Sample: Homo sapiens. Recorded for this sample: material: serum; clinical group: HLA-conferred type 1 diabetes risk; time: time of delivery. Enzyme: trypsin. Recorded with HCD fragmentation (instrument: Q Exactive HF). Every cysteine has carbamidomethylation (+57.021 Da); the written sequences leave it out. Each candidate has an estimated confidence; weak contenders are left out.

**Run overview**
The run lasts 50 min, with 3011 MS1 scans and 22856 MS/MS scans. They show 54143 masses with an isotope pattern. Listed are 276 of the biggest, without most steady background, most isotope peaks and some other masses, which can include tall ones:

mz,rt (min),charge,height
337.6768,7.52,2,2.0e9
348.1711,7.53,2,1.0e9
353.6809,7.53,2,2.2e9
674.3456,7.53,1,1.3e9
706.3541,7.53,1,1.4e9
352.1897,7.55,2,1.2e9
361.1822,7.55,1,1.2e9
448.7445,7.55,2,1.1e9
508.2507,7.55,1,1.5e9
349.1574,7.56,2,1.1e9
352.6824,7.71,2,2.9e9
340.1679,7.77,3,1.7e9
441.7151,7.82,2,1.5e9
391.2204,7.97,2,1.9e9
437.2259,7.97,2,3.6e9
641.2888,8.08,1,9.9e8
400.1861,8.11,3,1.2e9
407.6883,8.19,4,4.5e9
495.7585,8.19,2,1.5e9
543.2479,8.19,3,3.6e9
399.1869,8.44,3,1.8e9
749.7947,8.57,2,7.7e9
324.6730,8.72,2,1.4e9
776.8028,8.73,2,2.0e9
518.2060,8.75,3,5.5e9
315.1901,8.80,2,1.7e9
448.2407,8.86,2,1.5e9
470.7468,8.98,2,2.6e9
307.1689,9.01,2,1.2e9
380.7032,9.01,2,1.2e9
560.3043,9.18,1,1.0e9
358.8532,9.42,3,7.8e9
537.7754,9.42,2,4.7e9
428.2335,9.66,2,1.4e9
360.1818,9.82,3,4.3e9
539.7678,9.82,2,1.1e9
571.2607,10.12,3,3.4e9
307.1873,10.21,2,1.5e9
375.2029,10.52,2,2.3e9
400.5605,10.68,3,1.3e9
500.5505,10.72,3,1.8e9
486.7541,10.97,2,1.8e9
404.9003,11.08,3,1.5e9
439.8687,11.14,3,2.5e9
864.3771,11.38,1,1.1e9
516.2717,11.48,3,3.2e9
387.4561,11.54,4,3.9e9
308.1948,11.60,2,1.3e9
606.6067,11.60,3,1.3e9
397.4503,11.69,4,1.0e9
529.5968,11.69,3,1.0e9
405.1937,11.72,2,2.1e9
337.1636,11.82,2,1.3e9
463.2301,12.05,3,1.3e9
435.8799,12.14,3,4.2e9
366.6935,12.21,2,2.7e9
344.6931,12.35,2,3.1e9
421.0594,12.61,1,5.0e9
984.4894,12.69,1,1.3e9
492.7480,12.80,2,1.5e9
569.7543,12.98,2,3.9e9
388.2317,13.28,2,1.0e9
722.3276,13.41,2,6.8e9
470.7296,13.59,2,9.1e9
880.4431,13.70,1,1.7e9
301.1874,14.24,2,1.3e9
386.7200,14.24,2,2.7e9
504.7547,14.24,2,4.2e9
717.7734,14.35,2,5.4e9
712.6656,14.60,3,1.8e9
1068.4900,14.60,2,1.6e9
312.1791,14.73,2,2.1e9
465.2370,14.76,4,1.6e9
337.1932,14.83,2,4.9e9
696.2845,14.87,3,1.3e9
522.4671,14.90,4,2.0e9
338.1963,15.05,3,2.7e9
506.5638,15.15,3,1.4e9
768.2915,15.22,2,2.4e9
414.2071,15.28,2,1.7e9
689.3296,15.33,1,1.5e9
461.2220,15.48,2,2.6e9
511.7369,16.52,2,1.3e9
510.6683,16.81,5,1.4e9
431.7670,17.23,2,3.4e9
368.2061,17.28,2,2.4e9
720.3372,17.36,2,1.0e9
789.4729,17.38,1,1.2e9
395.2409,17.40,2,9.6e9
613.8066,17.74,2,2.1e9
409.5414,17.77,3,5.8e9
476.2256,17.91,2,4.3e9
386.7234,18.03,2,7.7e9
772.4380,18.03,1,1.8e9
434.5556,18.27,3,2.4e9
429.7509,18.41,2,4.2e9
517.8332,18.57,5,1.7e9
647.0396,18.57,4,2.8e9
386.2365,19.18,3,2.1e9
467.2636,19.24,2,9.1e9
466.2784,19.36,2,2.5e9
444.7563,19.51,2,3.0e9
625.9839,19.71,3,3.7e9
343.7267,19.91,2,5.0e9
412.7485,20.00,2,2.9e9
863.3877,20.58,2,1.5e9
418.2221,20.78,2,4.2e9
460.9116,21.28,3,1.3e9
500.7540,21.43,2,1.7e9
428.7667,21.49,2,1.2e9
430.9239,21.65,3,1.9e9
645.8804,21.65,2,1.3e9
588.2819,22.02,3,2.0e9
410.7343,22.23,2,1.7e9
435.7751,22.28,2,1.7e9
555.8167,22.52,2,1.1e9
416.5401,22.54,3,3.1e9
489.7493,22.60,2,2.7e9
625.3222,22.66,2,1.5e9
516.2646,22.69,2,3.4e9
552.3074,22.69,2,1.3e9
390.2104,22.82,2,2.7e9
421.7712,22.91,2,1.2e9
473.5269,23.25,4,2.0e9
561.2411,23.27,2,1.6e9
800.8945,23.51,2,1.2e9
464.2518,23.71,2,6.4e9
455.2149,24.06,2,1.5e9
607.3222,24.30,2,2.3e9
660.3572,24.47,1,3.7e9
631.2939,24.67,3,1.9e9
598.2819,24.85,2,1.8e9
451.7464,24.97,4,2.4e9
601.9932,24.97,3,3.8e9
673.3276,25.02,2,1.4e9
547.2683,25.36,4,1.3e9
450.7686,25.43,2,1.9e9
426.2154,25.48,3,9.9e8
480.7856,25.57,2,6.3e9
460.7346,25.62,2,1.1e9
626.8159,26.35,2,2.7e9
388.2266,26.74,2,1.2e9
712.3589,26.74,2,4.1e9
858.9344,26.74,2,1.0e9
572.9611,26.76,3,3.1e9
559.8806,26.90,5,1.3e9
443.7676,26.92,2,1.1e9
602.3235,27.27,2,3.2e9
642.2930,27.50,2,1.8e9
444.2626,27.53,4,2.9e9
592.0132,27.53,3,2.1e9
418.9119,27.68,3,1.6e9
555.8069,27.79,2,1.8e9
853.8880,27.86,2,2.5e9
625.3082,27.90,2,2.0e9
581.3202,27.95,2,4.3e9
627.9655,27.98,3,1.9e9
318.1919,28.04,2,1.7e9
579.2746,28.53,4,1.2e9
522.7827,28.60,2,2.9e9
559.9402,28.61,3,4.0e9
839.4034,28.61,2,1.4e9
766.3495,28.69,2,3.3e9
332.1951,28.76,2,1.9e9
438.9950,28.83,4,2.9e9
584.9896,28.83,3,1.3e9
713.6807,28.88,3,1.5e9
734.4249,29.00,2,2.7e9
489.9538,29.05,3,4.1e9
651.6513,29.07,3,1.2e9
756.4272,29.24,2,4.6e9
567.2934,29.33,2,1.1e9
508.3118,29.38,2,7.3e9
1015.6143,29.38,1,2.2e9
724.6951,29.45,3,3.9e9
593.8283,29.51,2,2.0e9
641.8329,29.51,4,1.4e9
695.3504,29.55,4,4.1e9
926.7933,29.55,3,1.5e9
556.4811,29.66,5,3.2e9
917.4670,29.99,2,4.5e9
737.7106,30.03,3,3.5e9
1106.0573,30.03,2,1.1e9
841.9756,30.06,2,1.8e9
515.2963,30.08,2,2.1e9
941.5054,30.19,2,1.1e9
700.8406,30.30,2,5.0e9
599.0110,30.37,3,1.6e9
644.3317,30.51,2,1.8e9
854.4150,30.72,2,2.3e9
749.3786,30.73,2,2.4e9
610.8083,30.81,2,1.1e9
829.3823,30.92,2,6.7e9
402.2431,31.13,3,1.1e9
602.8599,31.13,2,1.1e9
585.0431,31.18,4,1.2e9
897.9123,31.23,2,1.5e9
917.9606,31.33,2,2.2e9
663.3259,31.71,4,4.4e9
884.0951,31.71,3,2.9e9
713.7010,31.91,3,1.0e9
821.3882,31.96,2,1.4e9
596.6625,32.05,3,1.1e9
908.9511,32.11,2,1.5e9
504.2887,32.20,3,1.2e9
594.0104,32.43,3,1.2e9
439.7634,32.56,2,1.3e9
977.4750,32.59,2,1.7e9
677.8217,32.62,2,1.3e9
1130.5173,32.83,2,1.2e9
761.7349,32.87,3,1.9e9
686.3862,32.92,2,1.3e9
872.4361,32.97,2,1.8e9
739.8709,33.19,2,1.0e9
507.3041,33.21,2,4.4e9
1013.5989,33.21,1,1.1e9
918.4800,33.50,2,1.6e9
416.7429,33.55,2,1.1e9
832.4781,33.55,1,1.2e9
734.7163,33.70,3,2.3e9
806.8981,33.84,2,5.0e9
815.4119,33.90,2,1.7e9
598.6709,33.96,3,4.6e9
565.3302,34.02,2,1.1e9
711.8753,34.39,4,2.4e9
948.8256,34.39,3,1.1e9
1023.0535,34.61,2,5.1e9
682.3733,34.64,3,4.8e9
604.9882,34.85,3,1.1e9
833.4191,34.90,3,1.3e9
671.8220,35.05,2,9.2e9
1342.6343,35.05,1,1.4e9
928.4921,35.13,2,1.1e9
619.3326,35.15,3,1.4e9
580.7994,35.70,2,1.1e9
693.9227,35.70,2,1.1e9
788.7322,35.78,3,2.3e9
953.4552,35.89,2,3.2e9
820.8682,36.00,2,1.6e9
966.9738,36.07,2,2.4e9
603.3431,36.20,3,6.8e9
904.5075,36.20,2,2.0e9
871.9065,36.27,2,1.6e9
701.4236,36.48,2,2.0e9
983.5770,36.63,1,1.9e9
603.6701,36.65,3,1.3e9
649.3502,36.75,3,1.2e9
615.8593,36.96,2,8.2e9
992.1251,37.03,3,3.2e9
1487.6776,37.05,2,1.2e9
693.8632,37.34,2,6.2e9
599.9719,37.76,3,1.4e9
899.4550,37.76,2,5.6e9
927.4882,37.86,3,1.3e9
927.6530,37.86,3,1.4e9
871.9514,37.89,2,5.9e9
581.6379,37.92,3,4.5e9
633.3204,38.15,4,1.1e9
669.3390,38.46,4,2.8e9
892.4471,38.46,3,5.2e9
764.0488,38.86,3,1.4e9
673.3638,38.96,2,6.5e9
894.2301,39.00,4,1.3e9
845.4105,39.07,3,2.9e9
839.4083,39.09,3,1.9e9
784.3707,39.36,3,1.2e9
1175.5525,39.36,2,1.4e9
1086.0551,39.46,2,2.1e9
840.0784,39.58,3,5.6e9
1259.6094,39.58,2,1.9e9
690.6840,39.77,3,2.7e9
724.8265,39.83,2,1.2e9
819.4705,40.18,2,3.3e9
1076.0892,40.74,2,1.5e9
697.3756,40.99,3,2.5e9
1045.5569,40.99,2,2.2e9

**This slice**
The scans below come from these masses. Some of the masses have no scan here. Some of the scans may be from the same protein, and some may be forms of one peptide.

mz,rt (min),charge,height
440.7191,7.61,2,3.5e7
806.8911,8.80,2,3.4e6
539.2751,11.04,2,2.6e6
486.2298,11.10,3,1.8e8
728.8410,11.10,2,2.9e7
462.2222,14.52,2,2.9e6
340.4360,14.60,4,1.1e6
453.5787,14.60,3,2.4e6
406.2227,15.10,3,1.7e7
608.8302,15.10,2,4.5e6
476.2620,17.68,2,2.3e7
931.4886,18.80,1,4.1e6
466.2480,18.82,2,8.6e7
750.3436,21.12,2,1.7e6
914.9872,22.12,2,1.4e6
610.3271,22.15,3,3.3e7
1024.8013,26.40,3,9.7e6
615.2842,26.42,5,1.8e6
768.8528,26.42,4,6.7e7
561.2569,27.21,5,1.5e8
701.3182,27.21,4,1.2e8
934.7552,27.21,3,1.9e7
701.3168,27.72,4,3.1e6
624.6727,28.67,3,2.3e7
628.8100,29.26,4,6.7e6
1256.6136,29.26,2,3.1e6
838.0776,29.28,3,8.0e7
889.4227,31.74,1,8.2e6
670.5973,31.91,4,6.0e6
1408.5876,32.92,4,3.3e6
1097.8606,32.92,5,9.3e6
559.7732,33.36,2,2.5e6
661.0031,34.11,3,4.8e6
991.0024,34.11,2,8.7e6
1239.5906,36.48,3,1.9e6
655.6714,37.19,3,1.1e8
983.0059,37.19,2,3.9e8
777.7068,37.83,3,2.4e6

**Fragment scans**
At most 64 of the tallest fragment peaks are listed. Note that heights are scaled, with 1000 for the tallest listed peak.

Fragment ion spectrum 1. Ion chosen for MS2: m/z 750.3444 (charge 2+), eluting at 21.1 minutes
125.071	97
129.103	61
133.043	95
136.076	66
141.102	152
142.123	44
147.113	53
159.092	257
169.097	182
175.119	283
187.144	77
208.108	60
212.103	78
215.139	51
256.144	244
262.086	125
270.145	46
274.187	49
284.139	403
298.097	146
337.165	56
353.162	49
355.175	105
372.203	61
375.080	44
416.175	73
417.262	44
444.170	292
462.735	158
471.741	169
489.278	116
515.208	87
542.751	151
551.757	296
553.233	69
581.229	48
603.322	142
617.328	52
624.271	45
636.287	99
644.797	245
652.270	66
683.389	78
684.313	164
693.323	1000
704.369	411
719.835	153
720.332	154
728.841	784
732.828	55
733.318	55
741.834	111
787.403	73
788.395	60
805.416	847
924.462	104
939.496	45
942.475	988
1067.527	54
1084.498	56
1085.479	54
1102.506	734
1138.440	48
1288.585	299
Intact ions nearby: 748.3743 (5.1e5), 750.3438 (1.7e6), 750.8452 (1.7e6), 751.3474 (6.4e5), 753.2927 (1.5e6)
Sequence: (carb)-APWCHTTNSQVR
Confidence: fairly high, 90%
Other possibilities: nothing close
Source protein: Plasminogen (PLG, P00747)
Peaks accounted for: 175.119 y1+, 274.187 y2+, 489.278 y4+, 603.322 y5+, 704.369 y6+, 805.416 y7+, 942.475 y8+, 471.741 y8++, 1102.506 y9+, 551.757 y9++, 1288.585 y10+, 644.797 y10++, 693.323 y11++, 212.103 b2+, 787.403 y7-H2O+, 788.395 y7-NH3+, 924.462 y8-H2O+, 462.735 y8-H2O++, 1084.498 y9-H2O+, 1085.479 y9-NH3+, 542.751 y9-H2O++, 636.287 y10-NH3++, 684.313 y11-H2O++, 741.834 parent-NH3++, 256.144 PW-CO internal, 284.139 PW internal, 298.097 CH internal, 444.170 PWC internal, 581.229 PWCH internal, 133.043 imm(C(cam)), 159.092 imm(W)

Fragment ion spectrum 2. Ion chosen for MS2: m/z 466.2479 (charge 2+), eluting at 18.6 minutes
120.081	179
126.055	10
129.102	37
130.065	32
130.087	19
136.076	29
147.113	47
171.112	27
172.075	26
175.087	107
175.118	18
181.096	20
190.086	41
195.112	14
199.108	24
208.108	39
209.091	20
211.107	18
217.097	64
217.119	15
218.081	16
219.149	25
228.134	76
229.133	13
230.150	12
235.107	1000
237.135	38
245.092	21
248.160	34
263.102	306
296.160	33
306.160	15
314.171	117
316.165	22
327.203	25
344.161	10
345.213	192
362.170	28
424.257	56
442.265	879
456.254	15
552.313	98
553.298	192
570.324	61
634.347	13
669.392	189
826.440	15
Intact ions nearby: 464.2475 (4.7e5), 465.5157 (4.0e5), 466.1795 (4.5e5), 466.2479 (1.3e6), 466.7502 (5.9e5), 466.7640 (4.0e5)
Sequence: DFVQPPTK
Confidence: high, 99%
Other possibilities: nothing close
Source protein: Kininogen-1 (KNG1, P01042)
Peaks accounted for: 147.113 y1+, 248.160 y2+, 345.213 y3+, 442.265 y4+, 570.324 y5+, 669.392 y6+, 263.102 b2+, 362.170 b3+, 129.102 y1-H2O+, 130.087 y1-NH3+, 230.150 y2-H2O+, 327.203 y3-H2O+, 424.257 y4-H2O+, 552.313 y5-H2O+, 553.298 y5-NH3+, 245.092 b2-H2O+, 344.161 b3-H2O+, 235.107 a2+, 171.112 PT-CO internal, 181.096 PT-H2O internal, 195.112 PP internal, 199.108 PT internal, 228.134 VQ internal, 296.160 PPT internal, 120.081 imm(F)

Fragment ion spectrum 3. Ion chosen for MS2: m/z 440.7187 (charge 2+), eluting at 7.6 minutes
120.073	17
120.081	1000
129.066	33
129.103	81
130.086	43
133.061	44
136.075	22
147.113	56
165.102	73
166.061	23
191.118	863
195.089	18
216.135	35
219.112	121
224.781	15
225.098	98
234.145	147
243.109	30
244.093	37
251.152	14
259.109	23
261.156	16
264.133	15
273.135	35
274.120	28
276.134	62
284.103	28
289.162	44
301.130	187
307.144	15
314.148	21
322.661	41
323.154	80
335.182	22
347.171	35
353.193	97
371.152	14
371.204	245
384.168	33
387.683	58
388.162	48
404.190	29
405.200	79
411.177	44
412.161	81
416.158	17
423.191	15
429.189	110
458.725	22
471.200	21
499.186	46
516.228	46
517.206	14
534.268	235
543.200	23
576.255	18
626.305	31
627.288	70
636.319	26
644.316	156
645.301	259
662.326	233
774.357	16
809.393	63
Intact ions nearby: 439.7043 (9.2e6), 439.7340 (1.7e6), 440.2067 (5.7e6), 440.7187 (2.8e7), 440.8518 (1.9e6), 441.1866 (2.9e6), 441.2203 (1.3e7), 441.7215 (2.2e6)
Sequence: AFQYHSK
Confidence: high, 99%
Other possibilities: nothing close
Source protein: Plasminogen (PLG, P00747) (or a close relative)
Peaks accounted for: 147.113 y1+, 234.145 y2+, 371.204 y3+, 534.268 y4+, 662.326 y5+, 809.393 y6+, 405.200 y6++, 219.112 b2+, 347.171 b3+, 129.103 y1-H2O+, 130.086 y1-NH3+, 216.135 y2-H2O+, 353.193 y3-H2O+, 644.316 y5-H2O+, 645.301 y5-NH3+, 322.661 y5-H2O++, 323.154 y5-NH3++, 191.118 a2+, 225.098 HS internal, 273.135 YH-CO internal, 276.134 FQ internal, 301.130 YH internal, 388.162 YHS internal, 429.189 QYH internal, 576.255 FQYH internal, 120.081 imm(F), 136.075 imm(Y)

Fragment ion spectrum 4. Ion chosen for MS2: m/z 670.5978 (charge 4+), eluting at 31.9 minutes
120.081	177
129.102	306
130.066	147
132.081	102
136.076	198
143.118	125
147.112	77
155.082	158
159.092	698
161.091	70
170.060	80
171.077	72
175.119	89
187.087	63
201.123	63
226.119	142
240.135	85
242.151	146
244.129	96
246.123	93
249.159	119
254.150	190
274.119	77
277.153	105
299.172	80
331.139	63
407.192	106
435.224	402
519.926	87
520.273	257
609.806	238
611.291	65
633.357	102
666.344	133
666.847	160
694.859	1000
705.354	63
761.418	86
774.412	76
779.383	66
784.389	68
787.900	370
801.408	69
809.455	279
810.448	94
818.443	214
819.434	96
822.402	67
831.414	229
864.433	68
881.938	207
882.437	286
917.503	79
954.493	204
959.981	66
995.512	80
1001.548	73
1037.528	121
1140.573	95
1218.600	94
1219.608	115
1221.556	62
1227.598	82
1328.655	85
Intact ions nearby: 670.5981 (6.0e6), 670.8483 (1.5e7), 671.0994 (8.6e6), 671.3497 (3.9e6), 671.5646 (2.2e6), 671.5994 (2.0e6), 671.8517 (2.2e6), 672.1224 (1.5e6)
Sequence: DKYILQGVTSWGLGCARPNKPGVY
Confidence: high, 99%
Other possibilities: nothing close
Source protein: Plasminogen (PLG, P00747) (or a close relative)
Peaks accounted for: 435.224 y4+, 774.412 y7+, 1001.548 y9+, 1218.600 y11+, 609.806 y11++, 666.344 y12++, 694.859 y13++, 787.900 y14++, 831.414 y15++, 881.938 y16++, 959.981 y18++, 244.129 b2+, 407.192 b3+, 520.273 b4+, 633.357 b5+, 761.418 b6+, 818.443 b7+, 917.503 b8+, 779.383 y14-NH3++, 822.402 y15-H2O++, 226.119 b2-H2O+, 801.408 b7-NH3+, 155.082 PG internal, 201.123 VT internal, 242.151 LQ internal, 246.123 SW-CO internal, 249.159 YI-CO internal, 254.150 PGV internal, 274.119 SW internal, 277.153 YI internal, 299.172 LQG internal, 331.139 SWG internal, 136.076 imm(Y), 159.092 imm(W), 666.847 y12++ isotope, 882.437 y16++ isotope, 1219.608 y11+ isotope

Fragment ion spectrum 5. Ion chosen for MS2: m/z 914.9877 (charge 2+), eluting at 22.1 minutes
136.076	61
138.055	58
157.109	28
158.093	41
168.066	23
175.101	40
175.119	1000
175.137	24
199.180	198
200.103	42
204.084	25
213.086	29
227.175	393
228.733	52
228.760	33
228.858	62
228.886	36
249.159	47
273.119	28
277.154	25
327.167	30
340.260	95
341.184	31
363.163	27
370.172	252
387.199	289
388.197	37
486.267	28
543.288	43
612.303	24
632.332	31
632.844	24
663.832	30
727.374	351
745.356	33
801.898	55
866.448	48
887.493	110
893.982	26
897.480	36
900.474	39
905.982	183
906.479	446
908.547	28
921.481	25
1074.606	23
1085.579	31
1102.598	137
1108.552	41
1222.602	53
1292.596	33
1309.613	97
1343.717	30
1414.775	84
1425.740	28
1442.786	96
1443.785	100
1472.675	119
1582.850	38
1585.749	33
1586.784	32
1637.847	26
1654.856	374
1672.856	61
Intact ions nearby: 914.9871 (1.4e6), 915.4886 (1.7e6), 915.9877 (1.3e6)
Sequence: LLIYSNNQRPSGVPDR
Confidence: high, 99%
Other possibilities: nothing close
Source protein: Immunoglobulin lambda variable 1-44 (IGLV1-44, P01699) (or a close relative)
Peaks accounted for: 175.119 y1+, 387.199 y3+, 486.267 y4+, 543.288 y5+, 727.374 y7+, 663.832 y12++, 745.356 y13++, 801.898 y14++, 227.175 b2+, 340.260 b3+, 1102.598 b9+, 1343.717 b12+, 1442.786 b13+, 1654.856 b15+, 157.109 y1-H2O+, 158.093 y1-NH3+, 273.119 y2-NH3+, 370.172 y3-NH3+, 866.448 y8-NH3+, 1108.552 y10-NH3+, 1222.602 y11-NH3+, 1309.613 y12-NH3+, 1472.675 y13-NH3+, 1085.579 b9-NH3+, 1425.740 b13-NH3+, 199.180 a2+, 1074.606 a9+, 1414.775 a13+, 905.982 parent-H2O++, 906.479 parent-NH3++, 213.086 PD internal, 249.159 IY-CO internal, 277.154 IY internal, 341.184 PSGV internal, 136.076 imm(Y), 1443.785 b13+ isotope

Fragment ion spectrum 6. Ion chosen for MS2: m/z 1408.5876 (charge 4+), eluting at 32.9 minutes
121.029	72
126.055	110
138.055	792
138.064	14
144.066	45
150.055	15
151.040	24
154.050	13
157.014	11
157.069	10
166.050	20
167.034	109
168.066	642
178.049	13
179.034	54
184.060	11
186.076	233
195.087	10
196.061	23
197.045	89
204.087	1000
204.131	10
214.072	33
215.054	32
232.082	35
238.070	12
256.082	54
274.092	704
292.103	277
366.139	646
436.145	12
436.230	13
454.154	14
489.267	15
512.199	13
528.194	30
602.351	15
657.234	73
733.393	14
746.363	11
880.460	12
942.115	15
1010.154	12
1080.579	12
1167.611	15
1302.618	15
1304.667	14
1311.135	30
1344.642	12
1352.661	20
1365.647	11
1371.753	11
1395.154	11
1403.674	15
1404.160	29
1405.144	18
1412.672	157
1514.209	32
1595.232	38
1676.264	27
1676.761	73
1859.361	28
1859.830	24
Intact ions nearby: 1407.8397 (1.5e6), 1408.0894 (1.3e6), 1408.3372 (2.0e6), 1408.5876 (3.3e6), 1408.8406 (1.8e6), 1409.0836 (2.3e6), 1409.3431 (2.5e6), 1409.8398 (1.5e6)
Sequence: HGIQYFNNNTQHSSLFMLNEVK, glycosylated (about 3010 Da of glycan, composition uncertain)
Confidence: fairly high, 90%
Other possibilities: nothing close
Source protein: Kininogen-1 (KNG1, P01042)
Peaks accounted for: 489.267 y4+, 602.351 y5+, 733.393 y6+, 880.460 y7+, 1080.579 y9+, 1167.611 y10+, 1304.667 y11+, 195.087 b2+, 436.230 b4+, 746.363 b6+, 138.055 HexNAc fragment oxonium, 144.066 HexNAc fragment oxonium, 168.066 HexNAc-2H2O oxonium, 186.076 HexNAc-H2O oxonium, 204.087 HexNAc oxonium, 366.139 HexHexNAc oxonium, 512.199 HexHexNAcFuc oxonium, 528.194 Hex2HexNAc oxonium, 942.115 Y1+++, 1311.135 Y0++, 1412.672 Y1++, 1514.209 Y2++, 1595.232 Y3++, 1676.264 Y4++, 1676.761 Y4++ isotope

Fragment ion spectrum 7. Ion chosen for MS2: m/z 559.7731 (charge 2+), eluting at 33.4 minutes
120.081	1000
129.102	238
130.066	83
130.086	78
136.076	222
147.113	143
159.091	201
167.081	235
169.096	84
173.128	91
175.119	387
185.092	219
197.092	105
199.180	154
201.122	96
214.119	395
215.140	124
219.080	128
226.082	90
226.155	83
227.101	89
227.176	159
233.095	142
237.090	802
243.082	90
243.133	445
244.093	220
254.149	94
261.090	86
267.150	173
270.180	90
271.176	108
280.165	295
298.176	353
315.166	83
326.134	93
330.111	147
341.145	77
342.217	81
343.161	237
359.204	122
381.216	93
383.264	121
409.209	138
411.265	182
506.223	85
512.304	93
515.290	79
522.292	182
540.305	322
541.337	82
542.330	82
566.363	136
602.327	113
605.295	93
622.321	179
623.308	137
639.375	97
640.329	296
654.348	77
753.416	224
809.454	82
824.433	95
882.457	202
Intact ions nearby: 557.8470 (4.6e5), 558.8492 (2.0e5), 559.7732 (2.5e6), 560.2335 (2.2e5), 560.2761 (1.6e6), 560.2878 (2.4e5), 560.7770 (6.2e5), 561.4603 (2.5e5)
Sequence: VNEPSILEMS
Confidence: high, 99%
Other possibilities: nothing close
Source protein: Apolipoprotein L1 (APOL1, O14791)
Peaks accounted for: 237.090 y2+, 214.119 b2+, 343.161 b3+, 640.329 b6+, 753.416 b7+, 882.457 b8+, 219.080 y2-H2O+, 197.092 b2-NH3+, 326.134 b3-NH3+, 622.321 b6-H2O+, 623.308 b6-NH3+, 315.166 a3+, 280.165 PSI-H2O internal, 298.176 PSI internal, 341.145 NEP internal, 540.305 PSILE internal

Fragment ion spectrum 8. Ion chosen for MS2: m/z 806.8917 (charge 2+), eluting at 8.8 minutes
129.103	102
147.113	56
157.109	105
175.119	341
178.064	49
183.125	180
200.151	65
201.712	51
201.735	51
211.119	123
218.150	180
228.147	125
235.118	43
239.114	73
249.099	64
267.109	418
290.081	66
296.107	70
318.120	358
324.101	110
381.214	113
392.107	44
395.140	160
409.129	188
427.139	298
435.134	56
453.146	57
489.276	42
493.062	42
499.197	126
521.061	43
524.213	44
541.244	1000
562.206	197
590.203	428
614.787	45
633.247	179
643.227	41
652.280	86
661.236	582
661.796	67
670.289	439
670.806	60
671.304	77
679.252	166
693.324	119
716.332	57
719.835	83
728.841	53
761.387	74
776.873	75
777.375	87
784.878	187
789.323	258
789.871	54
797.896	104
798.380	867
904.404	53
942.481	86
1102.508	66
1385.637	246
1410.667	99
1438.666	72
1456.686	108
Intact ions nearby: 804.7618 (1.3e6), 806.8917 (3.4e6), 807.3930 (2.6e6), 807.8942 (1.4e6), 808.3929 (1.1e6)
Relative to scan 1, this peptide measures about 113.09 Da heavier. Shared peaks include that scan's y1+, y4+, y8+, y9+ and y11++.
Sequence: RAPWCHTTNSQVR
Confidence: high, 99%
Other possibilities: nothing close
Source protein: Plasminogen (PLG, P00747)
Peaks accounted for: 175.119 y1+, 489.276 y4+, 942.481 y8+, 1102.508 y9+, 1385.637 y11+, 693.324 y11++, 1456.686 y12+, 728.841 y12++, 228.147 b2+, 671.304 b5+, 1438.666 b12+, 719.835 b12++, 157.109 y1-H2O+, 211.119 b2-NH3+, 661.796 b11-NH3++, 200.151 a2+, 1410.667 a12+, 797.896 parent-H2O++, 798.380 parent-NH3++

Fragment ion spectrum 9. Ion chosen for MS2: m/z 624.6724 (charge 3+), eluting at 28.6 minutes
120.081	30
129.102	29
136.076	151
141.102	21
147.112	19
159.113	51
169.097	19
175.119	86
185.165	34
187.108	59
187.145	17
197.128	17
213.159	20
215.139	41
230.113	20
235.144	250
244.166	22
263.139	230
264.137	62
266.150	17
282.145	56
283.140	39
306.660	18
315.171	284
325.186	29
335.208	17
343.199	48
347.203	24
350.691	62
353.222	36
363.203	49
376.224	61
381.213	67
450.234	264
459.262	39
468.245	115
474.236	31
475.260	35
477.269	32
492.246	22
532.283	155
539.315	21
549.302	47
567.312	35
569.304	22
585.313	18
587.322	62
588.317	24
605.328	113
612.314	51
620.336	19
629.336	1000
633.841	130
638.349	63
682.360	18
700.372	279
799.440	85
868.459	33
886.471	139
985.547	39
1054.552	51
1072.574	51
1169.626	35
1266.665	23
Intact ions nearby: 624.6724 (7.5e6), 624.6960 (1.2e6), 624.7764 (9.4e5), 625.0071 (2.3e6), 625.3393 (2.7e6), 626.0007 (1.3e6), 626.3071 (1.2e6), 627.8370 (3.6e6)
Sequence: no confident match

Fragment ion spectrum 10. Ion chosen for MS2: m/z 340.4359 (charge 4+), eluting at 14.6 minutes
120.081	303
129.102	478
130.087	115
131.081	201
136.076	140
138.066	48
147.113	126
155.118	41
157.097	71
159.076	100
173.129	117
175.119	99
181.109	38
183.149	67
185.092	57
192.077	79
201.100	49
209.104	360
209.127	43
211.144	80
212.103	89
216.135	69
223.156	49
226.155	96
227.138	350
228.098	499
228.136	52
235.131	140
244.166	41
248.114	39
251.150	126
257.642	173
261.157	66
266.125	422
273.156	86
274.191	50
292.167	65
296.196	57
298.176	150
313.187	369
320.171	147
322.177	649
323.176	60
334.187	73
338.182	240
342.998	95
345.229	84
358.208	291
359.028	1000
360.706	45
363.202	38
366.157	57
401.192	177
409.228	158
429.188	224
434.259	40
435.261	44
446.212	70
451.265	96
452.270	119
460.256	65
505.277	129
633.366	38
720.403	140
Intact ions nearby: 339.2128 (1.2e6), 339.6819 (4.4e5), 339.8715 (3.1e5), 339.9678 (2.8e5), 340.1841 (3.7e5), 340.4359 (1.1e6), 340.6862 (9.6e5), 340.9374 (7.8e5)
Sequence: AHGYIPSKFPNK
Confidence: high, 99%
Other possibilities: nothing close
Source protein: Plasminogen (PLG, P00747)
Peaks accounted for: 147.113 y1+, 261.157 y2+, 131.081 y2++, 358.208 y3+, 505.277 y4+, 633.366 y5+, 720.403 y6+, 360.706 y6++, 409.228 y7++, 273.156 y7+++, 209.104 b2+, 266.125 b3+, 429.188 b4+, 129.102 y1-H2O+, 130.087 y1-NH3+, 248.114 b3-H2O+, 181.109 a2+, 401.192 a4+, 298.176 IPS internal, 313.187 PSK internal, 363.202 SKF internal, 460.256 PSKF internal, 120.081 imm(F), 136.076 imm(Y)

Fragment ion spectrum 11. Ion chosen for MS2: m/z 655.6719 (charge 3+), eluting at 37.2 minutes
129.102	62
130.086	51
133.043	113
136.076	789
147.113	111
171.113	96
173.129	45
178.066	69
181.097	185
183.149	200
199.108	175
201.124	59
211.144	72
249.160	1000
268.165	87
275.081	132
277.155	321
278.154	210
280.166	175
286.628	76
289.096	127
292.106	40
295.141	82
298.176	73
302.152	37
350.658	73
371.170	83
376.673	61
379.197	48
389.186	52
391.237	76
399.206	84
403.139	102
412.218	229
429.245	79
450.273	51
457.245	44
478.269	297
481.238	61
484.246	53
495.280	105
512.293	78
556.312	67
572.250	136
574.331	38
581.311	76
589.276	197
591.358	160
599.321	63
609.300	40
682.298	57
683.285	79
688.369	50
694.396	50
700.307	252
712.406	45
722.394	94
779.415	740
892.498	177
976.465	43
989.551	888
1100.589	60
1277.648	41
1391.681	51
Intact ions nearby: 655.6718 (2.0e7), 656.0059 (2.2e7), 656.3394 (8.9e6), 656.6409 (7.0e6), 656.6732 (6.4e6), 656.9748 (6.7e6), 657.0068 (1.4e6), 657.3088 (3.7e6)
Sequence: IYPTVNCQPLGMISLMK
Confidence: high, 99%
Other possibilities: nothing close
Source protein: Kininogen-1 (KNG1, P01042)
Peaks accounted for: 147.113 y1+, 278.154 y2+, 391.237 y3+, 478.269 y4+, 591.358 y5+, 722.394 y6+, 779.415 y7+, 892.498 y8+, 989.551 y9+, 495.280 y9++, 1277.648 y11+, 1391.681 y12+, 277.155 b2+, 688.369 b6+, 976.465 b8+, 129.102 y1-H2O+, 130.086 y1-NH3+, 1100.589 y10-NH3+, 457.245 b4-H2O+, 556.312 b5-H2O+, 249.160 a2+, 171.113 LG internal, 173.129 TV-CO internal, 181.097 PT-H2O internal, 183.149 PL-CO internal, 199.108 PT internal, 201.124 TV internal, 211.144 PL internal, 268.165 PLG internal, 275.081 NC internal, 280.166 PTV-H2O internal, 289.096 CQ internal, 298.176 PTV internal, 302.152 LGM internal, 389.186 GMIS internal, 399.206 PLGM internal, 403.139 NCQ internal, 412.218 PTVN internal, 512.293 PLGMI internal, 572.250 PTVNC internal, 599.321 PLGMIS internal, 700.307 PTVNCQ internal, 133.043 imm(C(cam)), 136.076 imm(Y)

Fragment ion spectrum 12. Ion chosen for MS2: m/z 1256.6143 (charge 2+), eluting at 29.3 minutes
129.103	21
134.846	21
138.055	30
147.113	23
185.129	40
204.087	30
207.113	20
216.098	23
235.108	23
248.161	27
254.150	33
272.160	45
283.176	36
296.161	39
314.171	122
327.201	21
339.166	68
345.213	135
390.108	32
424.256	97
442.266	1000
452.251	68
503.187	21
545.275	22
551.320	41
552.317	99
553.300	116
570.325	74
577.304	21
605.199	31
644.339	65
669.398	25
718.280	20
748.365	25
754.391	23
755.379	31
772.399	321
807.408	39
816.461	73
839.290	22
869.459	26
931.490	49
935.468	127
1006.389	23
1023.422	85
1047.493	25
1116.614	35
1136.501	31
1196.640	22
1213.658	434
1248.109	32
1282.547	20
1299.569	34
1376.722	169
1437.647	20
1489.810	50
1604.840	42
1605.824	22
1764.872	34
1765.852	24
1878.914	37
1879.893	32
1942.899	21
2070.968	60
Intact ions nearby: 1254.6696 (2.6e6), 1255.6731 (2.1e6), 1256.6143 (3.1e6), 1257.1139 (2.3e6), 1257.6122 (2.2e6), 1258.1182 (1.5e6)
Against scan 2, the neutral mass is about 1580.73 Da heavier. The peaks in common include that scan's y1+, y2+, y3+, y4+, y5+ and y6+. Moved by the same mass: scan 2's b3+ to 1942.899 (b17+ here).
Sequence: IASFSQNCDIYPGKDFVQPPTK
Confidence: high, 99%
Other possibilities: nothing close
Source protein: Kininogen-1 (KNG1, P01042)
Peaks accounted for: 147.113 y1+, 248.161 y2+, 345.213 y3+, 442.266 y4+, 570.325 y5+, 669.398 y6+, 816.461 y7+, 931.490 y8+, 1116.614 y10+, 1213.658 y11+, 1376.722 y12+, 1489.810 y13+, 1604.840 y14+, 1764.872 y15+, 1878.914 y16+, 1047.493 y18++, 185.129 b2+, 272.160 b3+, 748.365 b7+, 1023.422 b9+, 1136.501 b10+, 1299.569 b11+, 1942.899 b17+, 2070.968 b18+, 129.103 y1-H2O+, 327.201 y3-H2O+, 424.256 y4-H2O+, 552.317 y5-H2O+, 553.300 y5-NH3+, 1196.640 y11-NH3+, 254.150 b3-H2O+, 1006.389 b9-NH3+, 1282.547 b11-NH3+, 1248.109 parent-NH3++, 207.113 SF-CO internal, 216.098 SQ internal, 235.108 SF internal, 283.176 PGK internal, 296.161 PPT internal, 390.108 NCD internal, 545.275 PGKDF internal, 644.339 PGKDFV internal

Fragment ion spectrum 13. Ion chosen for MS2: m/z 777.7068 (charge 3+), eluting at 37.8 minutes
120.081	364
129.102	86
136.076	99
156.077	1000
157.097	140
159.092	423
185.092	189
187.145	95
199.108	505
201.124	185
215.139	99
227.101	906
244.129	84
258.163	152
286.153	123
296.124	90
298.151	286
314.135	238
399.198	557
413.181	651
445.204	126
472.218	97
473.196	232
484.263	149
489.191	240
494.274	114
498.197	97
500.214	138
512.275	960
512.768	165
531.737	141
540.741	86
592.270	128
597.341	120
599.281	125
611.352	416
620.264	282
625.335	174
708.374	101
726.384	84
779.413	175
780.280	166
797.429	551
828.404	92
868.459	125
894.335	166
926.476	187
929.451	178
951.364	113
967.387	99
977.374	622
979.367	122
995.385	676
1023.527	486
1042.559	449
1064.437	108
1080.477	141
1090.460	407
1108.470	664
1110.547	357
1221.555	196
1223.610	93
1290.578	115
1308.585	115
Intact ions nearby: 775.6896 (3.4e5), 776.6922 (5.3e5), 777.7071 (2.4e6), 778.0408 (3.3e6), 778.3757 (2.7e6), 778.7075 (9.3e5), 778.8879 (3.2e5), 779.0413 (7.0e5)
Sequence: FGMHFCGGTLISPEWVLTAAH
Confidence: high, 99%
Other possibilities: nothing close
Source protein: Plasminogen (PLG, P00747)
Peaks accounted for: 156.077 y1+, 298.151 y3+, 399.198 y4+, 611.352 y6+, 797.429 y7+, 926.476 y8+, 1023.527 y9+, 1110.547 y10+, 473.196 b4+, 620.264 b5+, 894.335 b8+, 995.385 b9+, 498.197 b9++, 1108.470 b10+, 1221.555 b11+, 1308.585 b12+, 494.274 y5-H2O+, 779.413 y7-H2O+, 977.374 b9-H2O+, 489.191 b9-H2O++, 1090.460 b10-H2O+, 1290.578 b12-H2O+, 445.204 a4+, 592.270 a5+, 967.387 a9+, 1080.477 a10+, 157.097 SP-CO internal, 185.092 SP internal, 187.145 TL-CO internal, 199.108 PE-CO internal, 201.124 IS internal, 215.139 TL internal, 227.101 PE internal, 244.129 TAA internal, 286.153 WV internal, 296.124 SPE-H2O internal, 314.135 SPE internal, 413.181 PEW internal, 500.214 SPEW internal, 625.335 PEWVL internal, 726.384 PEWVLT internal, 120.081 imm(F), 159.092 imm(W)

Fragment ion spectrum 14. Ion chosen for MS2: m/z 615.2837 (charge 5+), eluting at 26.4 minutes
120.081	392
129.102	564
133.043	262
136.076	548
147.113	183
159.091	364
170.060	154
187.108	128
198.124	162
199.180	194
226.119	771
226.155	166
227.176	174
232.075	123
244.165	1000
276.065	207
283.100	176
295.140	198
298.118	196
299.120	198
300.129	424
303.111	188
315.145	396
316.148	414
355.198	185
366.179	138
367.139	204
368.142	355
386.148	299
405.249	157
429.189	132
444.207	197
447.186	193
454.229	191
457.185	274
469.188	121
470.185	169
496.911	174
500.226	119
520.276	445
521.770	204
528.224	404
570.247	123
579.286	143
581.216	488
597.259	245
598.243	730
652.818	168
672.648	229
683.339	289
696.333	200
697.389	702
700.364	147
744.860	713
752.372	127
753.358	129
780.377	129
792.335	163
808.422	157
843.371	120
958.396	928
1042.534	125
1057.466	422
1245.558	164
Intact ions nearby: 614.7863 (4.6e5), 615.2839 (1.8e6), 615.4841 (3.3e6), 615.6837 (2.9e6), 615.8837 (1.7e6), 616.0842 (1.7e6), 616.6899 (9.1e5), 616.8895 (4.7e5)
Sequence: KLYDYCDVPQCAAPSFDCGKPQVEPK
Confidence: high, 99%
Other possibilities: nothing close
Source protein: Plasminogen (PLG, P00747)
Peaks accounted for: 147.113 y1+, 244.165 y2+, 187.108 y3++, 697.389 y6+, 1042.534 y9+, 521.770 y9++, 579.286 y10++, 652.818 y11++, 696.333 y12++, 744.860 y13++, 496.911 y13+++, 780.377 y14++, 672.648 y18+++, 405.249 b3+, 520.276 b4+, 683.339 b5+, 843.371 b6+, 958.396 b7+, 1057.466 b8+, 129.102 y1-H2O+, 226.155 y2-H2O+, 355.198 y3-H2O+, 198.124 PQ-CO internal, 226.119 PQ internal, 232.075 CA internal, 276.065 CD internal, 303.111 CAA internal, 386.148 PQC internal, 447.186 PSFD internal, 454.229 PQVE internal, 457.185 PQCA internal, 528.224 PQCAA internal, 120.081 imm(F), 133.043 imm(C(cam)), 136.076 imm(Y)

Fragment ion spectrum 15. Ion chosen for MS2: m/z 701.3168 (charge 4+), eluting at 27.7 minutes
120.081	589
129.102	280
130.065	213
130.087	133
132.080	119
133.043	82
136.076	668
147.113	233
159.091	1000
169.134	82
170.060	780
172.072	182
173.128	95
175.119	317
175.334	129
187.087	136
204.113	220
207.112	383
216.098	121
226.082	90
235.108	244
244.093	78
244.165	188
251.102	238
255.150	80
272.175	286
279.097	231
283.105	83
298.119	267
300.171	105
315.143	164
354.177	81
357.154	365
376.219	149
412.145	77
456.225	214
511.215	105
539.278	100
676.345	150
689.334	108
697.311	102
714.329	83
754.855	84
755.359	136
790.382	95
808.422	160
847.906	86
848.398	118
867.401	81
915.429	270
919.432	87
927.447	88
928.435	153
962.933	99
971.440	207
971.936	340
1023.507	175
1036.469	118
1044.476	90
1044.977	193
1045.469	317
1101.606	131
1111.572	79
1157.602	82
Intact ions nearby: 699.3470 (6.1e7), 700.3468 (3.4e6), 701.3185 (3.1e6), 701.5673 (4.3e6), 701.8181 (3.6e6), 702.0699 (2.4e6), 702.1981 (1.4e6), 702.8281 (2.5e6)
Sequence: WQEGNVFSCSVMHEALHNHYTQK
Confidence: high, 99%
Other possibilities: nothing close
Source protein: Immunoglobulin heavy constant gamma 4 (IGHG4, P01861)
Peaks accounted for: 147.113 y1+, 376.219 y3+, 539.278 y4+, 676.345 y5+, 790.382 y6+, 927.447 y7+, 1111.572 y9+, 689.334 y11++, 754.855 y12++, 847.906 y14++, 971.440 y16++, 1044.977 y17++, 315.143 b2+, 714.329 b6+, 129.102 y1-H2O+, 130.087 y1-NH3+, 1023.507 y8-NH3+, 962.933 y16-NH3++, 1036.469 y17-NH3++, 298.119 b2-NH3+, 120.081 imm(F), 133.043 imm(C(cam)), 136.076 imm(Y), 159.091 imm(W), 755.359 y12++ isotope, 971.936 y16++ isotope

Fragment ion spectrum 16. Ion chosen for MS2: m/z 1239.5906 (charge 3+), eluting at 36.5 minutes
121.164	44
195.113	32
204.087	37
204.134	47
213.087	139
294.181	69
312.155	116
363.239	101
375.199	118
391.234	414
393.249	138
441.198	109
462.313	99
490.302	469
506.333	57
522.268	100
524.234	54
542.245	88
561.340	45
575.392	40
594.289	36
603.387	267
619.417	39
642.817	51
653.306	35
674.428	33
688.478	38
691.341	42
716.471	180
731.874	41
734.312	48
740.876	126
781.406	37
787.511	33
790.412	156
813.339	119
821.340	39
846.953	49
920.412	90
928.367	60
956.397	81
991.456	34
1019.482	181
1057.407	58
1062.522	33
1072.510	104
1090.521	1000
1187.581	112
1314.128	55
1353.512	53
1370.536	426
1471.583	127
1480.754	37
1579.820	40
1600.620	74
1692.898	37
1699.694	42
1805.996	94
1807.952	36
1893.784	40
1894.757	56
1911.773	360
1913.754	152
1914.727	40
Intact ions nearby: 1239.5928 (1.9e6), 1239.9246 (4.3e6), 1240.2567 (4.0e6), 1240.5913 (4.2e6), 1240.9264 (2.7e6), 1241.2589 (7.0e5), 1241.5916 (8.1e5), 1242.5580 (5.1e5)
Sequence: KCSGTEASVVAPPPVVLLPDVETPSEEDCMFGNGK
Confidence: high, 99%
Other possibilities: nothing close
Source protein: Plasminogen (PLG, P00747)
Peaks accounted for: 204.134 y2+, 375.199 y4+, 522.268 y5+, 653.306 y6+, 813.339 y7+, 928.367 y8+, 1057.407 y9+, 1370.536 y12+, 1471.583 y13+, 1600.620 y14+, 1699.694 y15+, 1911.773 y17+, 956.397 y17++, 1314.128 y24++, 734.312 b7+, 821.340 b8+, 920.412 b9+, 1019.482 b10+, 1090.521 b11+, 1187.581 b12+, 594.289 b12++, 642.817 b13++, 691.341 b14++, 1480.754 b15+, 740.876 b15++, 1579.820 b16+, 790.412 b16++, 1692.898 b17+, 846.953 b17++, 1805.996 b18+, 1353.512 y12-NH3+, 1894.757 y17-NH3+, 1072.510 b11-H2O+, 731.874 b15-H2O++, 781.406 b16-H2O++, 1062.522 a11+, 195.113 PP internal, 213.087 PD internal, 294.181 PPV internal, 312.155 PDV internal, 391.234 PPPV internal, 393.249 PPVV internal, 441.198 PDVE internal, 490.302 PPPVV internal, 506.333 PPVVL internal, 542.245 PDVET internal, 603.387 PPPVVL internal, 619.417 PPVVLL internal

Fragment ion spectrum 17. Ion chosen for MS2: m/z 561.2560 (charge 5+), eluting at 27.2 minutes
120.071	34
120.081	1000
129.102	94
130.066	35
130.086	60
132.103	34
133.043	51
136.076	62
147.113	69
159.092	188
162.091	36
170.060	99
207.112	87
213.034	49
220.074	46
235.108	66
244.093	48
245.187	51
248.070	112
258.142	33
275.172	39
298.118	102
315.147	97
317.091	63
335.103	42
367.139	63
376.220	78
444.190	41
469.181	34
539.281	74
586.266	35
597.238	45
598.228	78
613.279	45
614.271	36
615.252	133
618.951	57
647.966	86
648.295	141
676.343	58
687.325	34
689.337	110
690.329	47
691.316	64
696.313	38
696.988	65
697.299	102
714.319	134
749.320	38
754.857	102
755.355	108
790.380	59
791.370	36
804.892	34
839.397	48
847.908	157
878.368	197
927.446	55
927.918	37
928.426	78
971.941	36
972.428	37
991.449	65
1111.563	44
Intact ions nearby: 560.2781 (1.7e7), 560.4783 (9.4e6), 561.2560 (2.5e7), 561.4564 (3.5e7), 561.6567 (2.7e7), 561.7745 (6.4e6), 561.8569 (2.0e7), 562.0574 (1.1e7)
The same neutral mass as scan 15, in a different charge state. The peaks in common include that scan's y4+, y5+, y6+, y7+, y9+, y11++, y12++ and y14++.
Sequence: WQEGNVFSCSVMHEALHNHYTQK
Confidence: high, 99%
Other possibilities: nothing close
Source protein: Immunoglobulin heavy constant gamma 4 (IGHG4, P01861)
Peaks accounted for: 147.113 y1+, 275.172 y2+, 376.220 y3+, 539.281 y4+, 676.343 y5+, 790.380 y6+, 927.446 y7+, 1111.563 y9+, 689.337 y11++, 754.857 y12++, 847.908 y14++, 927.918 y15++, 618.951 y15+++, 647.966 y16+++, 696.988 y17+++, 315.147 b2+, 444.190 b3+, 615.252 b5+, 714.319 b6+, 129.102 y1-H2O+, 130.086 y1-NH3+, 258.142 y2-NH3+, 839.397 y14-NH3++, 298.118 b2-NH3+, 597.238 b5-H2O+, 598.228 b5-NH3+, 696.313 b6-H2O+, 697.299 b6-NH3+, 207.112 FS-CO internal, 220.074 SC-CO internal, 235.108 FS internal, 248.070 SC internal, 317.091 SCS-H2O internal, 335.103 SCS internal, 120.081 imm(F), 133.043 imm(C(cam)), 136.076 imm(Y), 159.092 imm(W), 648.295 y16+++ isotope, 755.355 y12++ isotope, 928.426 y15++ isotope

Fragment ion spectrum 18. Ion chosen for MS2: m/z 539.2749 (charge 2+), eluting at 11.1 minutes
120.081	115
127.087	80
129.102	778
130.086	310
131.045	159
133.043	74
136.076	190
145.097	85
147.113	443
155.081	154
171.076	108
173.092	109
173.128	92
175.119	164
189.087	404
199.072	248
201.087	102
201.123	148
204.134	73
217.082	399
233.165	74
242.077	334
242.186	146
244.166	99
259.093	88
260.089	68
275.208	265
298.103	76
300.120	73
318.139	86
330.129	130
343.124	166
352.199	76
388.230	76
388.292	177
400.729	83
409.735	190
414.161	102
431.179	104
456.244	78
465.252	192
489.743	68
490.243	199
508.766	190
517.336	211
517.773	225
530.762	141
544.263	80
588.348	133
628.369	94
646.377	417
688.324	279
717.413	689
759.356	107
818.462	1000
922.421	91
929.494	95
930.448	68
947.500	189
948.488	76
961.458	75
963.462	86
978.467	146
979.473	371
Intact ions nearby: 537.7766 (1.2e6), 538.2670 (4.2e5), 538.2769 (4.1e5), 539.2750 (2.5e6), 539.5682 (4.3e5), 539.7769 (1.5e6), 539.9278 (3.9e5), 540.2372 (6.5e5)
Sequence: (carb)-SETAEELKK
Confidence: fairly high, 90%
Other possibilities: nothing close
Source protein: Apolipoprotein L1 (APOL1, O14791)
Peaks accounted for: 147.113 y1+, 275.208 y2+, 388.292 y3+, 517.336 y4+, 646.377 y5+, 717.413 y6+, 818.462 y7+, 409.735 y7++, 947.500 y8+, 131.045 b1+, 260.089 b2+, 129.102 y1-H2O+, 130.086 y1-NH3+, 628.369 y5-H2O+, 400.729 y7-H2O++, 929.494 y8-H2O+, 465.252 y8-H2O++, 242.077 b2-H2O+, 343.124 b3-H2O+, 414.161 b4-H2O+, 530.762 parent-NH3++, 145.097 TA-CO internal, 155.081 TA-H2O internal, 173.092 TA internal, 201.087 AE internal, 242.186 LK internal, 259.093 EE internal, 330.129 AEE internal, 431.179 ETAE internal

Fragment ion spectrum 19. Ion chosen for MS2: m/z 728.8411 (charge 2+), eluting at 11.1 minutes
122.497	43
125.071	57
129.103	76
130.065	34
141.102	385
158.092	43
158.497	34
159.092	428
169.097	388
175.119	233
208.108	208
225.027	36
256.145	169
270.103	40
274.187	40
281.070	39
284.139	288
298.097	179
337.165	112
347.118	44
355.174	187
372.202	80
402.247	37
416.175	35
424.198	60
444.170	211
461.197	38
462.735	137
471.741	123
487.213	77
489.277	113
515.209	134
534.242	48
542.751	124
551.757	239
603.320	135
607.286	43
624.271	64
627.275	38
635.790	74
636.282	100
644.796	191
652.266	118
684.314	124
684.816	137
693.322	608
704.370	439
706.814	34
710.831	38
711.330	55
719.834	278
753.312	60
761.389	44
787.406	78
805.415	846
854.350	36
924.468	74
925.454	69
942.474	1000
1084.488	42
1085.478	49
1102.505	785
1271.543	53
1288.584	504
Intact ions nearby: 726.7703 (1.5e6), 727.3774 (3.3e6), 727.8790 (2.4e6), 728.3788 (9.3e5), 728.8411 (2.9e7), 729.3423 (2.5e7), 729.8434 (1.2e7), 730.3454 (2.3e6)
Relative to scan 1, the neutral mass is about 43.01 Da lighter. Recurring here: scan 1's y7+, y8+, y8++, y9+, y9++, y10+, y10++ and y11++. Shifted by that mass: that scan's b2+ to 169.097.
Sequence: APWCHTTNSQVR
Confidence: high, 99%
Other possibilities: nothing close
Source protein: Plasminogen (PLG, P00747)
Peaks accounted for: 175.119 y1+, 274.187 y2+, 402.247 y3+, 489.277 y4+, 603.320 y5+, 704.370 y6+, 805.415 y7+, 942.474 y8+, 471.741 y8++, 1102.505 y9+, 551.757 y9++, 1288.584 y10+, 644.796 y10++, 693.322 y11++, 169.097 b2+, 355.174 b3+, 515.209 b4+, 652.266 b5+, 753.312 b6+, 158.092 y1-NH3+, 787.406 y7-H2O+, 924.468 y8-H2O+, 925.454 y8-NH3+, 462.735 y8-H2O++, 1084.488 y9-H2O+, 1085.478 y9-NH3+, 542.751 y9-H2O++, 635.790 y10-H2O++, 636.282 y10-NH3++, 684.314 y11-H2O++, 684.816 y11-NH3++, 337.165 b3-H2O+, 141.102 a2+, 487.213 a4+, 624.271 a5+, 719.834 parent-H2O++, 256.145 PW-CO internal, 270.103 CH-CO internal, 284.139 PW internal, 298.097 CH internal, 347.118 WC internal, 444.170 PWC internal, 159.092 imm(W)

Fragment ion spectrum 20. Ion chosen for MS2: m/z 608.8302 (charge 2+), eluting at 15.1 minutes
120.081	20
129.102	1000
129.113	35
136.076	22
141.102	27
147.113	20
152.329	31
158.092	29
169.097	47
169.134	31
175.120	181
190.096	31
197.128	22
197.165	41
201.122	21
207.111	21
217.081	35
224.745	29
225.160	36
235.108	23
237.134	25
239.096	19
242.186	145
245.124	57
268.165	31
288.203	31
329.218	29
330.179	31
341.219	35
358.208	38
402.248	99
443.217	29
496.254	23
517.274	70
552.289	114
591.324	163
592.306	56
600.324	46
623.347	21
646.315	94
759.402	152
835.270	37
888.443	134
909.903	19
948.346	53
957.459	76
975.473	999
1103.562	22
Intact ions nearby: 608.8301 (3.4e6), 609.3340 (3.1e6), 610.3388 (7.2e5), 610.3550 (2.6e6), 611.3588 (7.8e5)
Sequence: LKSELEDNIR
Confidence: high, 99%
Other possibilities: nothing close
Source protein: Apolipoprotein L1 (APOL1, O14791)
Peaks accounted for: 175.120 y1+, 288.203 y2+, 402.248 y3+, 517.274 y4+, 646.315 y5+, 759.402 y6+, 888.443 y7+, 975.473 y8+, 1103.562 y9+, 552.289 y9++, 242.186 b2+, 329.218 b3+, 158.092 y1-NH3+, 957.459 y8-H2O+, 225.160 b2-NH3+, 600.324 parent-NH3++, 217.081 SE internal, 129.113 imm(R)

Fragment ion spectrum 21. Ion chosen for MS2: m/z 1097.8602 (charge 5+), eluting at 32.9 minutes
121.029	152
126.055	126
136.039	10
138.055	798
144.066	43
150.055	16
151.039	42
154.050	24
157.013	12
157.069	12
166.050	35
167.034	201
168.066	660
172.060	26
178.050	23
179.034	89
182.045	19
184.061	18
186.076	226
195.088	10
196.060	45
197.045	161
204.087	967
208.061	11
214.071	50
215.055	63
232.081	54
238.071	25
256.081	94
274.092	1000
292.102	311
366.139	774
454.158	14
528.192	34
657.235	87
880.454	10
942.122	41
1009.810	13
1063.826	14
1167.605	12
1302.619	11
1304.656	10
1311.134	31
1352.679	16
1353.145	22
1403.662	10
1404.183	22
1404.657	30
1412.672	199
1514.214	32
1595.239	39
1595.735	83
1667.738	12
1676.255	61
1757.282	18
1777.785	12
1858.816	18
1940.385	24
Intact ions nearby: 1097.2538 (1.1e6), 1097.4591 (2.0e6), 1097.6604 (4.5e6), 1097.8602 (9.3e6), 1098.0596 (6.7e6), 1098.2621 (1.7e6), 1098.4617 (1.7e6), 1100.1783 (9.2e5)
Sequence: unknown

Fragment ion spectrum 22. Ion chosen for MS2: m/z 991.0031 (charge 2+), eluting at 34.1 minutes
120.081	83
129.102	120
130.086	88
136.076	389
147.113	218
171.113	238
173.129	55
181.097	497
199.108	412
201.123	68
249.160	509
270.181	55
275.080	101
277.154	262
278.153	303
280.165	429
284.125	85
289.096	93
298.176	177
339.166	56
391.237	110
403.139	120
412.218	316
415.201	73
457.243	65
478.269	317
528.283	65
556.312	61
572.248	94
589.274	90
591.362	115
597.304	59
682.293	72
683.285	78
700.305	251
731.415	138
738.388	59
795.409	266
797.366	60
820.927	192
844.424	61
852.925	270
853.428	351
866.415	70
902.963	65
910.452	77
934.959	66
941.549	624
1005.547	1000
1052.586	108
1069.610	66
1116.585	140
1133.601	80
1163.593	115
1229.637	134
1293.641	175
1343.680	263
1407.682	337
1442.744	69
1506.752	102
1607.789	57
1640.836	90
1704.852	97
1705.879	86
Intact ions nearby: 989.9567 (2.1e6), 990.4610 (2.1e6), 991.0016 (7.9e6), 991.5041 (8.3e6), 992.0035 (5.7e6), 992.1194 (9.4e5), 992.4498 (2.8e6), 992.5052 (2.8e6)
Relative to scan 11, the neutral mass is about 16.00 Da heavier. The peaks in common include that scan's b2+, y1+, y2+, y3+, y4+ and y5+. Moved by the same mass: that scan's y6+ to 738.388, y7+ to 795.409, y9+ to 1005.547, y11+ to 1293.641, y12+ to 1407.682.
Sequence: IYPTVNCQPLGM(ox)ISLMK
Confidence: high, 99%
Other possibilities: nothing close
Source protein: Kininogen-1 (KNG1, P01042)
Peaks accounted for: 147.113 y1+, 278.153 y2+, 391.237 y3+, 478.269 y4+, 591.362 y5+, 738.388 y6+, 795.409 y7+, 1005.547 y9+, 1133.601 y10+, 1293.641 y11+, 1407.682 y12+, 1506.752 y13+, 1607.789 y14+, 1704.852 y15+, 852.925 y15++, 277.154 b2+, 129.102 y1-H2O+, 130.086 y1-NH3+, 731.415 y7-CH4SO+, 941.549 y9-CH4SO+, 1069.610 y10-CH4SO+, 1116.585 y10-NH3+, 1229.637 y11-CH4SO+, 1343.680 y12-CH4SO+, 1442.744 y13-CH4SO+, 820.927 y15-CH4SO++, 844.424 y15-NH3++, 457.243 b4-H2O+, 556.312 b5-H2O+, 249.160 a2+, 171.113 LG internal, 173.129 TV-CO internal, 181.097 PT-H2O internal, 199.108 PT internal, 201.123 TV internal, 275.080 NC internal, 280.165 PTV-H2O internal, 289.096 CQ internal, 298.176 PTV internal, 403.139 NCQ internal, 412.218 PTVN internal, 415.201 PLGM(ox) internal, 528.283 PLGM(ox)I internal, 572.248 PTVNC internal, 700.305 PTVNCQ internal, 136.076 imm(Y), 853.428 y15++ isotope

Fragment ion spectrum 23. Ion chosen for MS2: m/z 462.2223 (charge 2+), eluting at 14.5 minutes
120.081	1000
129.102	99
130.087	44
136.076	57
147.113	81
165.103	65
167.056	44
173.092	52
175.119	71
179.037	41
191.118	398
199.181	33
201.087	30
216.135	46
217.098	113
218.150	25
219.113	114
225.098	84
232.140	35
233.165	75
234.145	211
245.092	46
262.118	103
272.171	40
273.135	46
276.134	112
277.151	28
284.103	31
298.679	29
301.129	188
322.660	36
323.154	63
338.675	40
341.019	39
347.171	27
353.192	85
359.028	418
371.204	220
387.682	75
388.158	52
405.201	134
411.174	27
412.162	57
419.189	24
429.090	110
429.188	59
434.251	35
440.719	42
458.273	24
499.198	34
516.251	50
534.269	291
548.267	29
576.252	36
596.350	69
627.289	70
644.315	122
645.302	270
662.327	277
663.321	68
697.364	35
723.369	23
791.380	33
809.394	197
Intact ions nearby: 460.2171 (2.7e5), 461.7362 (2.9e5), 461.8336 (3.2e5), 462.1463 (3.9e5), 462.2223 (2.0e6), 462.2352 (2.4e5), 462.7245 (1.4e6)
Against scan 3, this peptide measures about 43.01 Da heavier. The peaks in common include that scan's y1+, y2+, y3+, y4+, y5+, y6+ and y6++. Shifted by that mass: scan 3's b2+ to 262.118.
Sequence: (carb)-AFQYHSK
Confidence: fairly high, 85%
Other possibilities: nothing close
Source protein: Plasminogen (PLG, P00747) (or a close relative)
Peaks accounted for: 147.113 y1+, 234.145 y2+, 371.204 y3+, 534.269 y4+, 662.327 y5+, 809.394 y6+, 405.201 y6++, 262.118 b2+, 129.102 y1-H2O+, 130.087 y1-NH3+, 216.135 y2-H2O+, 353.192 y3-H2O+, 644.315 y5-H2O+, 645.302 y5-NH3+, 322.660 y5-H2O++, 323.154 y5-NH3++, 791.380 y6-H2O+, 225.098 HS internal, 273.135 YH-CO internal, 276.134 FQ internal, 301.129 YH internal, 429.188 QYH internal, 120.081 imm(F), 136.076 imm(Y)

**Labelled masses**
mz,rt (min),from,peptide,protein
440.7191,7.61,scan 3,AFQYHSK,PLG (or a close relative)
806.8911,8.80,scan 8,RAPWCHTTNSQVR,PLG
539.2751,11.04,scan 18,(carb)-SETAEELKK,APOL1
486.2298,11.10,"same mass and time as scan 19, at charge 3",APWCHTTNSQVR,PLG
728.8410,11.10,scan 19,APWCHTTNSQVR,PLG
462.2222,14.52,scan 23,(carb)-AFQYHSK,PLG (or a close relative)
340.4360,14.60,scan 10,AHGYIPSKFPNK,PLG
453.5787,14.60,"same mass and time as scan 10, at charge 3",AHGYIPSKFPNK,PLG
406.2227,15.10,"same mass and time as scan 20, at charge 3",LKSELEDNIR,APOL1
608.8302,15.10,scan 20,LKSELEDNIR,APOL1
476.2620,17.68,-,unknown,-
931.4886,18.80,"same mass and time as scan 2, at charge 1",DFVQPPTK,KNG1
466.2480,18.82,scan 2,DFVQPPTK,KNG1
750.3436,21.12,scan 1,(carb)-APWCHTTNSQVR,PLG
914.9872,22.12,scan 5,LLIYSNNQRPSGVPDR,IGLV1-44 (or a close relative)
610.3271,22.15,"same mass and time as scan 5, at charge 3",LLIYSNNQRPSGVPDR,IGLV1-44 (or a close relative)
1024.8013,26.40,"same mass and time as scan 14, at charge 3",KLYDYCDVPQCAAPSFDCGKPQVEPK,PLG
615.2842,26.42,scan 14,KLYDYCDVPQCAAPSFDCGKPQVEPK,PLG
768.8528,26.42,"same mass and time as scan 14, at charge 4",KLYDYCDVPQCAAPSFDCGKPQVEPK,PLG
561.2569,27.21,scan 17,WQEGNVFSCSVMHEALHNHYTQK,IGHG4
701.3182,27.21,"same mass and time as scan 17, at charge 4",WQEGNVFSCSVMHEALHNHYTQK,IGHG4
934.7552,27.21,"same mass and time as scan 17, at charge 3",WQEGNVFSCSVMHEALHNHYTQK,IGHG4
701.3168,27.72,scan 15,WQEGNVFSCSVMHEALHNHYTQK,IGHG4
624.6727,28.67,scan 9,unknown,-
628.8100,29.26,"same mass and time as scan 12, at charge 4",IASFSQNCDIYPGKDFVQPPTK,KNG1
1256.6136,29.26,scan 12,IASFSQNCDIYPGKDFVQPPTK,KNG1
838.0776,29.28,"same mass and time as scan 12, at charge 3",IASFSQNCDIYPGKDFVQPPTK,KNG1
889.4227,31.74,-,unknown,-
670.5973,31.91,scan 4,DKYILQGVTSWGLGCARPNKPGVY,PLG (or a close relative)
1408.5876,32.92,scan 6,HGIQYFNNNTQHSSLFMLNEVK plus an N-glycan near 3010 Da; its composition is open,KNG1
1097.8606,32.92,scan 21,unknown,-
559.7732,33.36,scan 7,VNEPSILEMS,APOL1
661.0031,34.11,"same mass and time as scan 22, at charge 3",IYPTVNCQPLGM(ox)ISLMK,KNG1
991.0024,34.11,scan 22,IYPTVNCQPLGM(ox)ISLMK,KNG1
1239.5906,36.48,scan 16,KCSGTEASVVAPPPVVLLPDVETPSEEDCMFGNGK,PLG
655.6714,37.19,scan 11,IYPTVNCQPLGMISLMK,KNG1
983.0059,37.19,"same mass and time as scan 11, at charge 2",IYPTVNCQPLGMISLMK,KNG1
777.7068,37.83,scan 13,FGMHFCGGTLISPEWVLTAAH,PLG

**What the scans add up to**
- Scans 1, 3, 4, 8, 10, 13, 14, 16, 19 and 23: 8 peptides of Plasminogen (PLG, P00747). These scans cover residues 63-69, 216-227, 331-343, 453-487, 550-575, 602-622 and 770-793 of its 810 residues. 2 of the peptides could also come from a close relative.
- Scans 2, 6, 11, 12 and 22: 4 peptides of Kininogen-1 (KNG1, P01042). These scans cover residues 162-183, 241-262 and 364-380 of its 644 residues.
- Scans 7, 18 and 20: 3 peptides of Apolipoprotein L1 (APOL1, O14791). These scans cover residues 147-156, 321-330 and 365-373 of its 398 residues.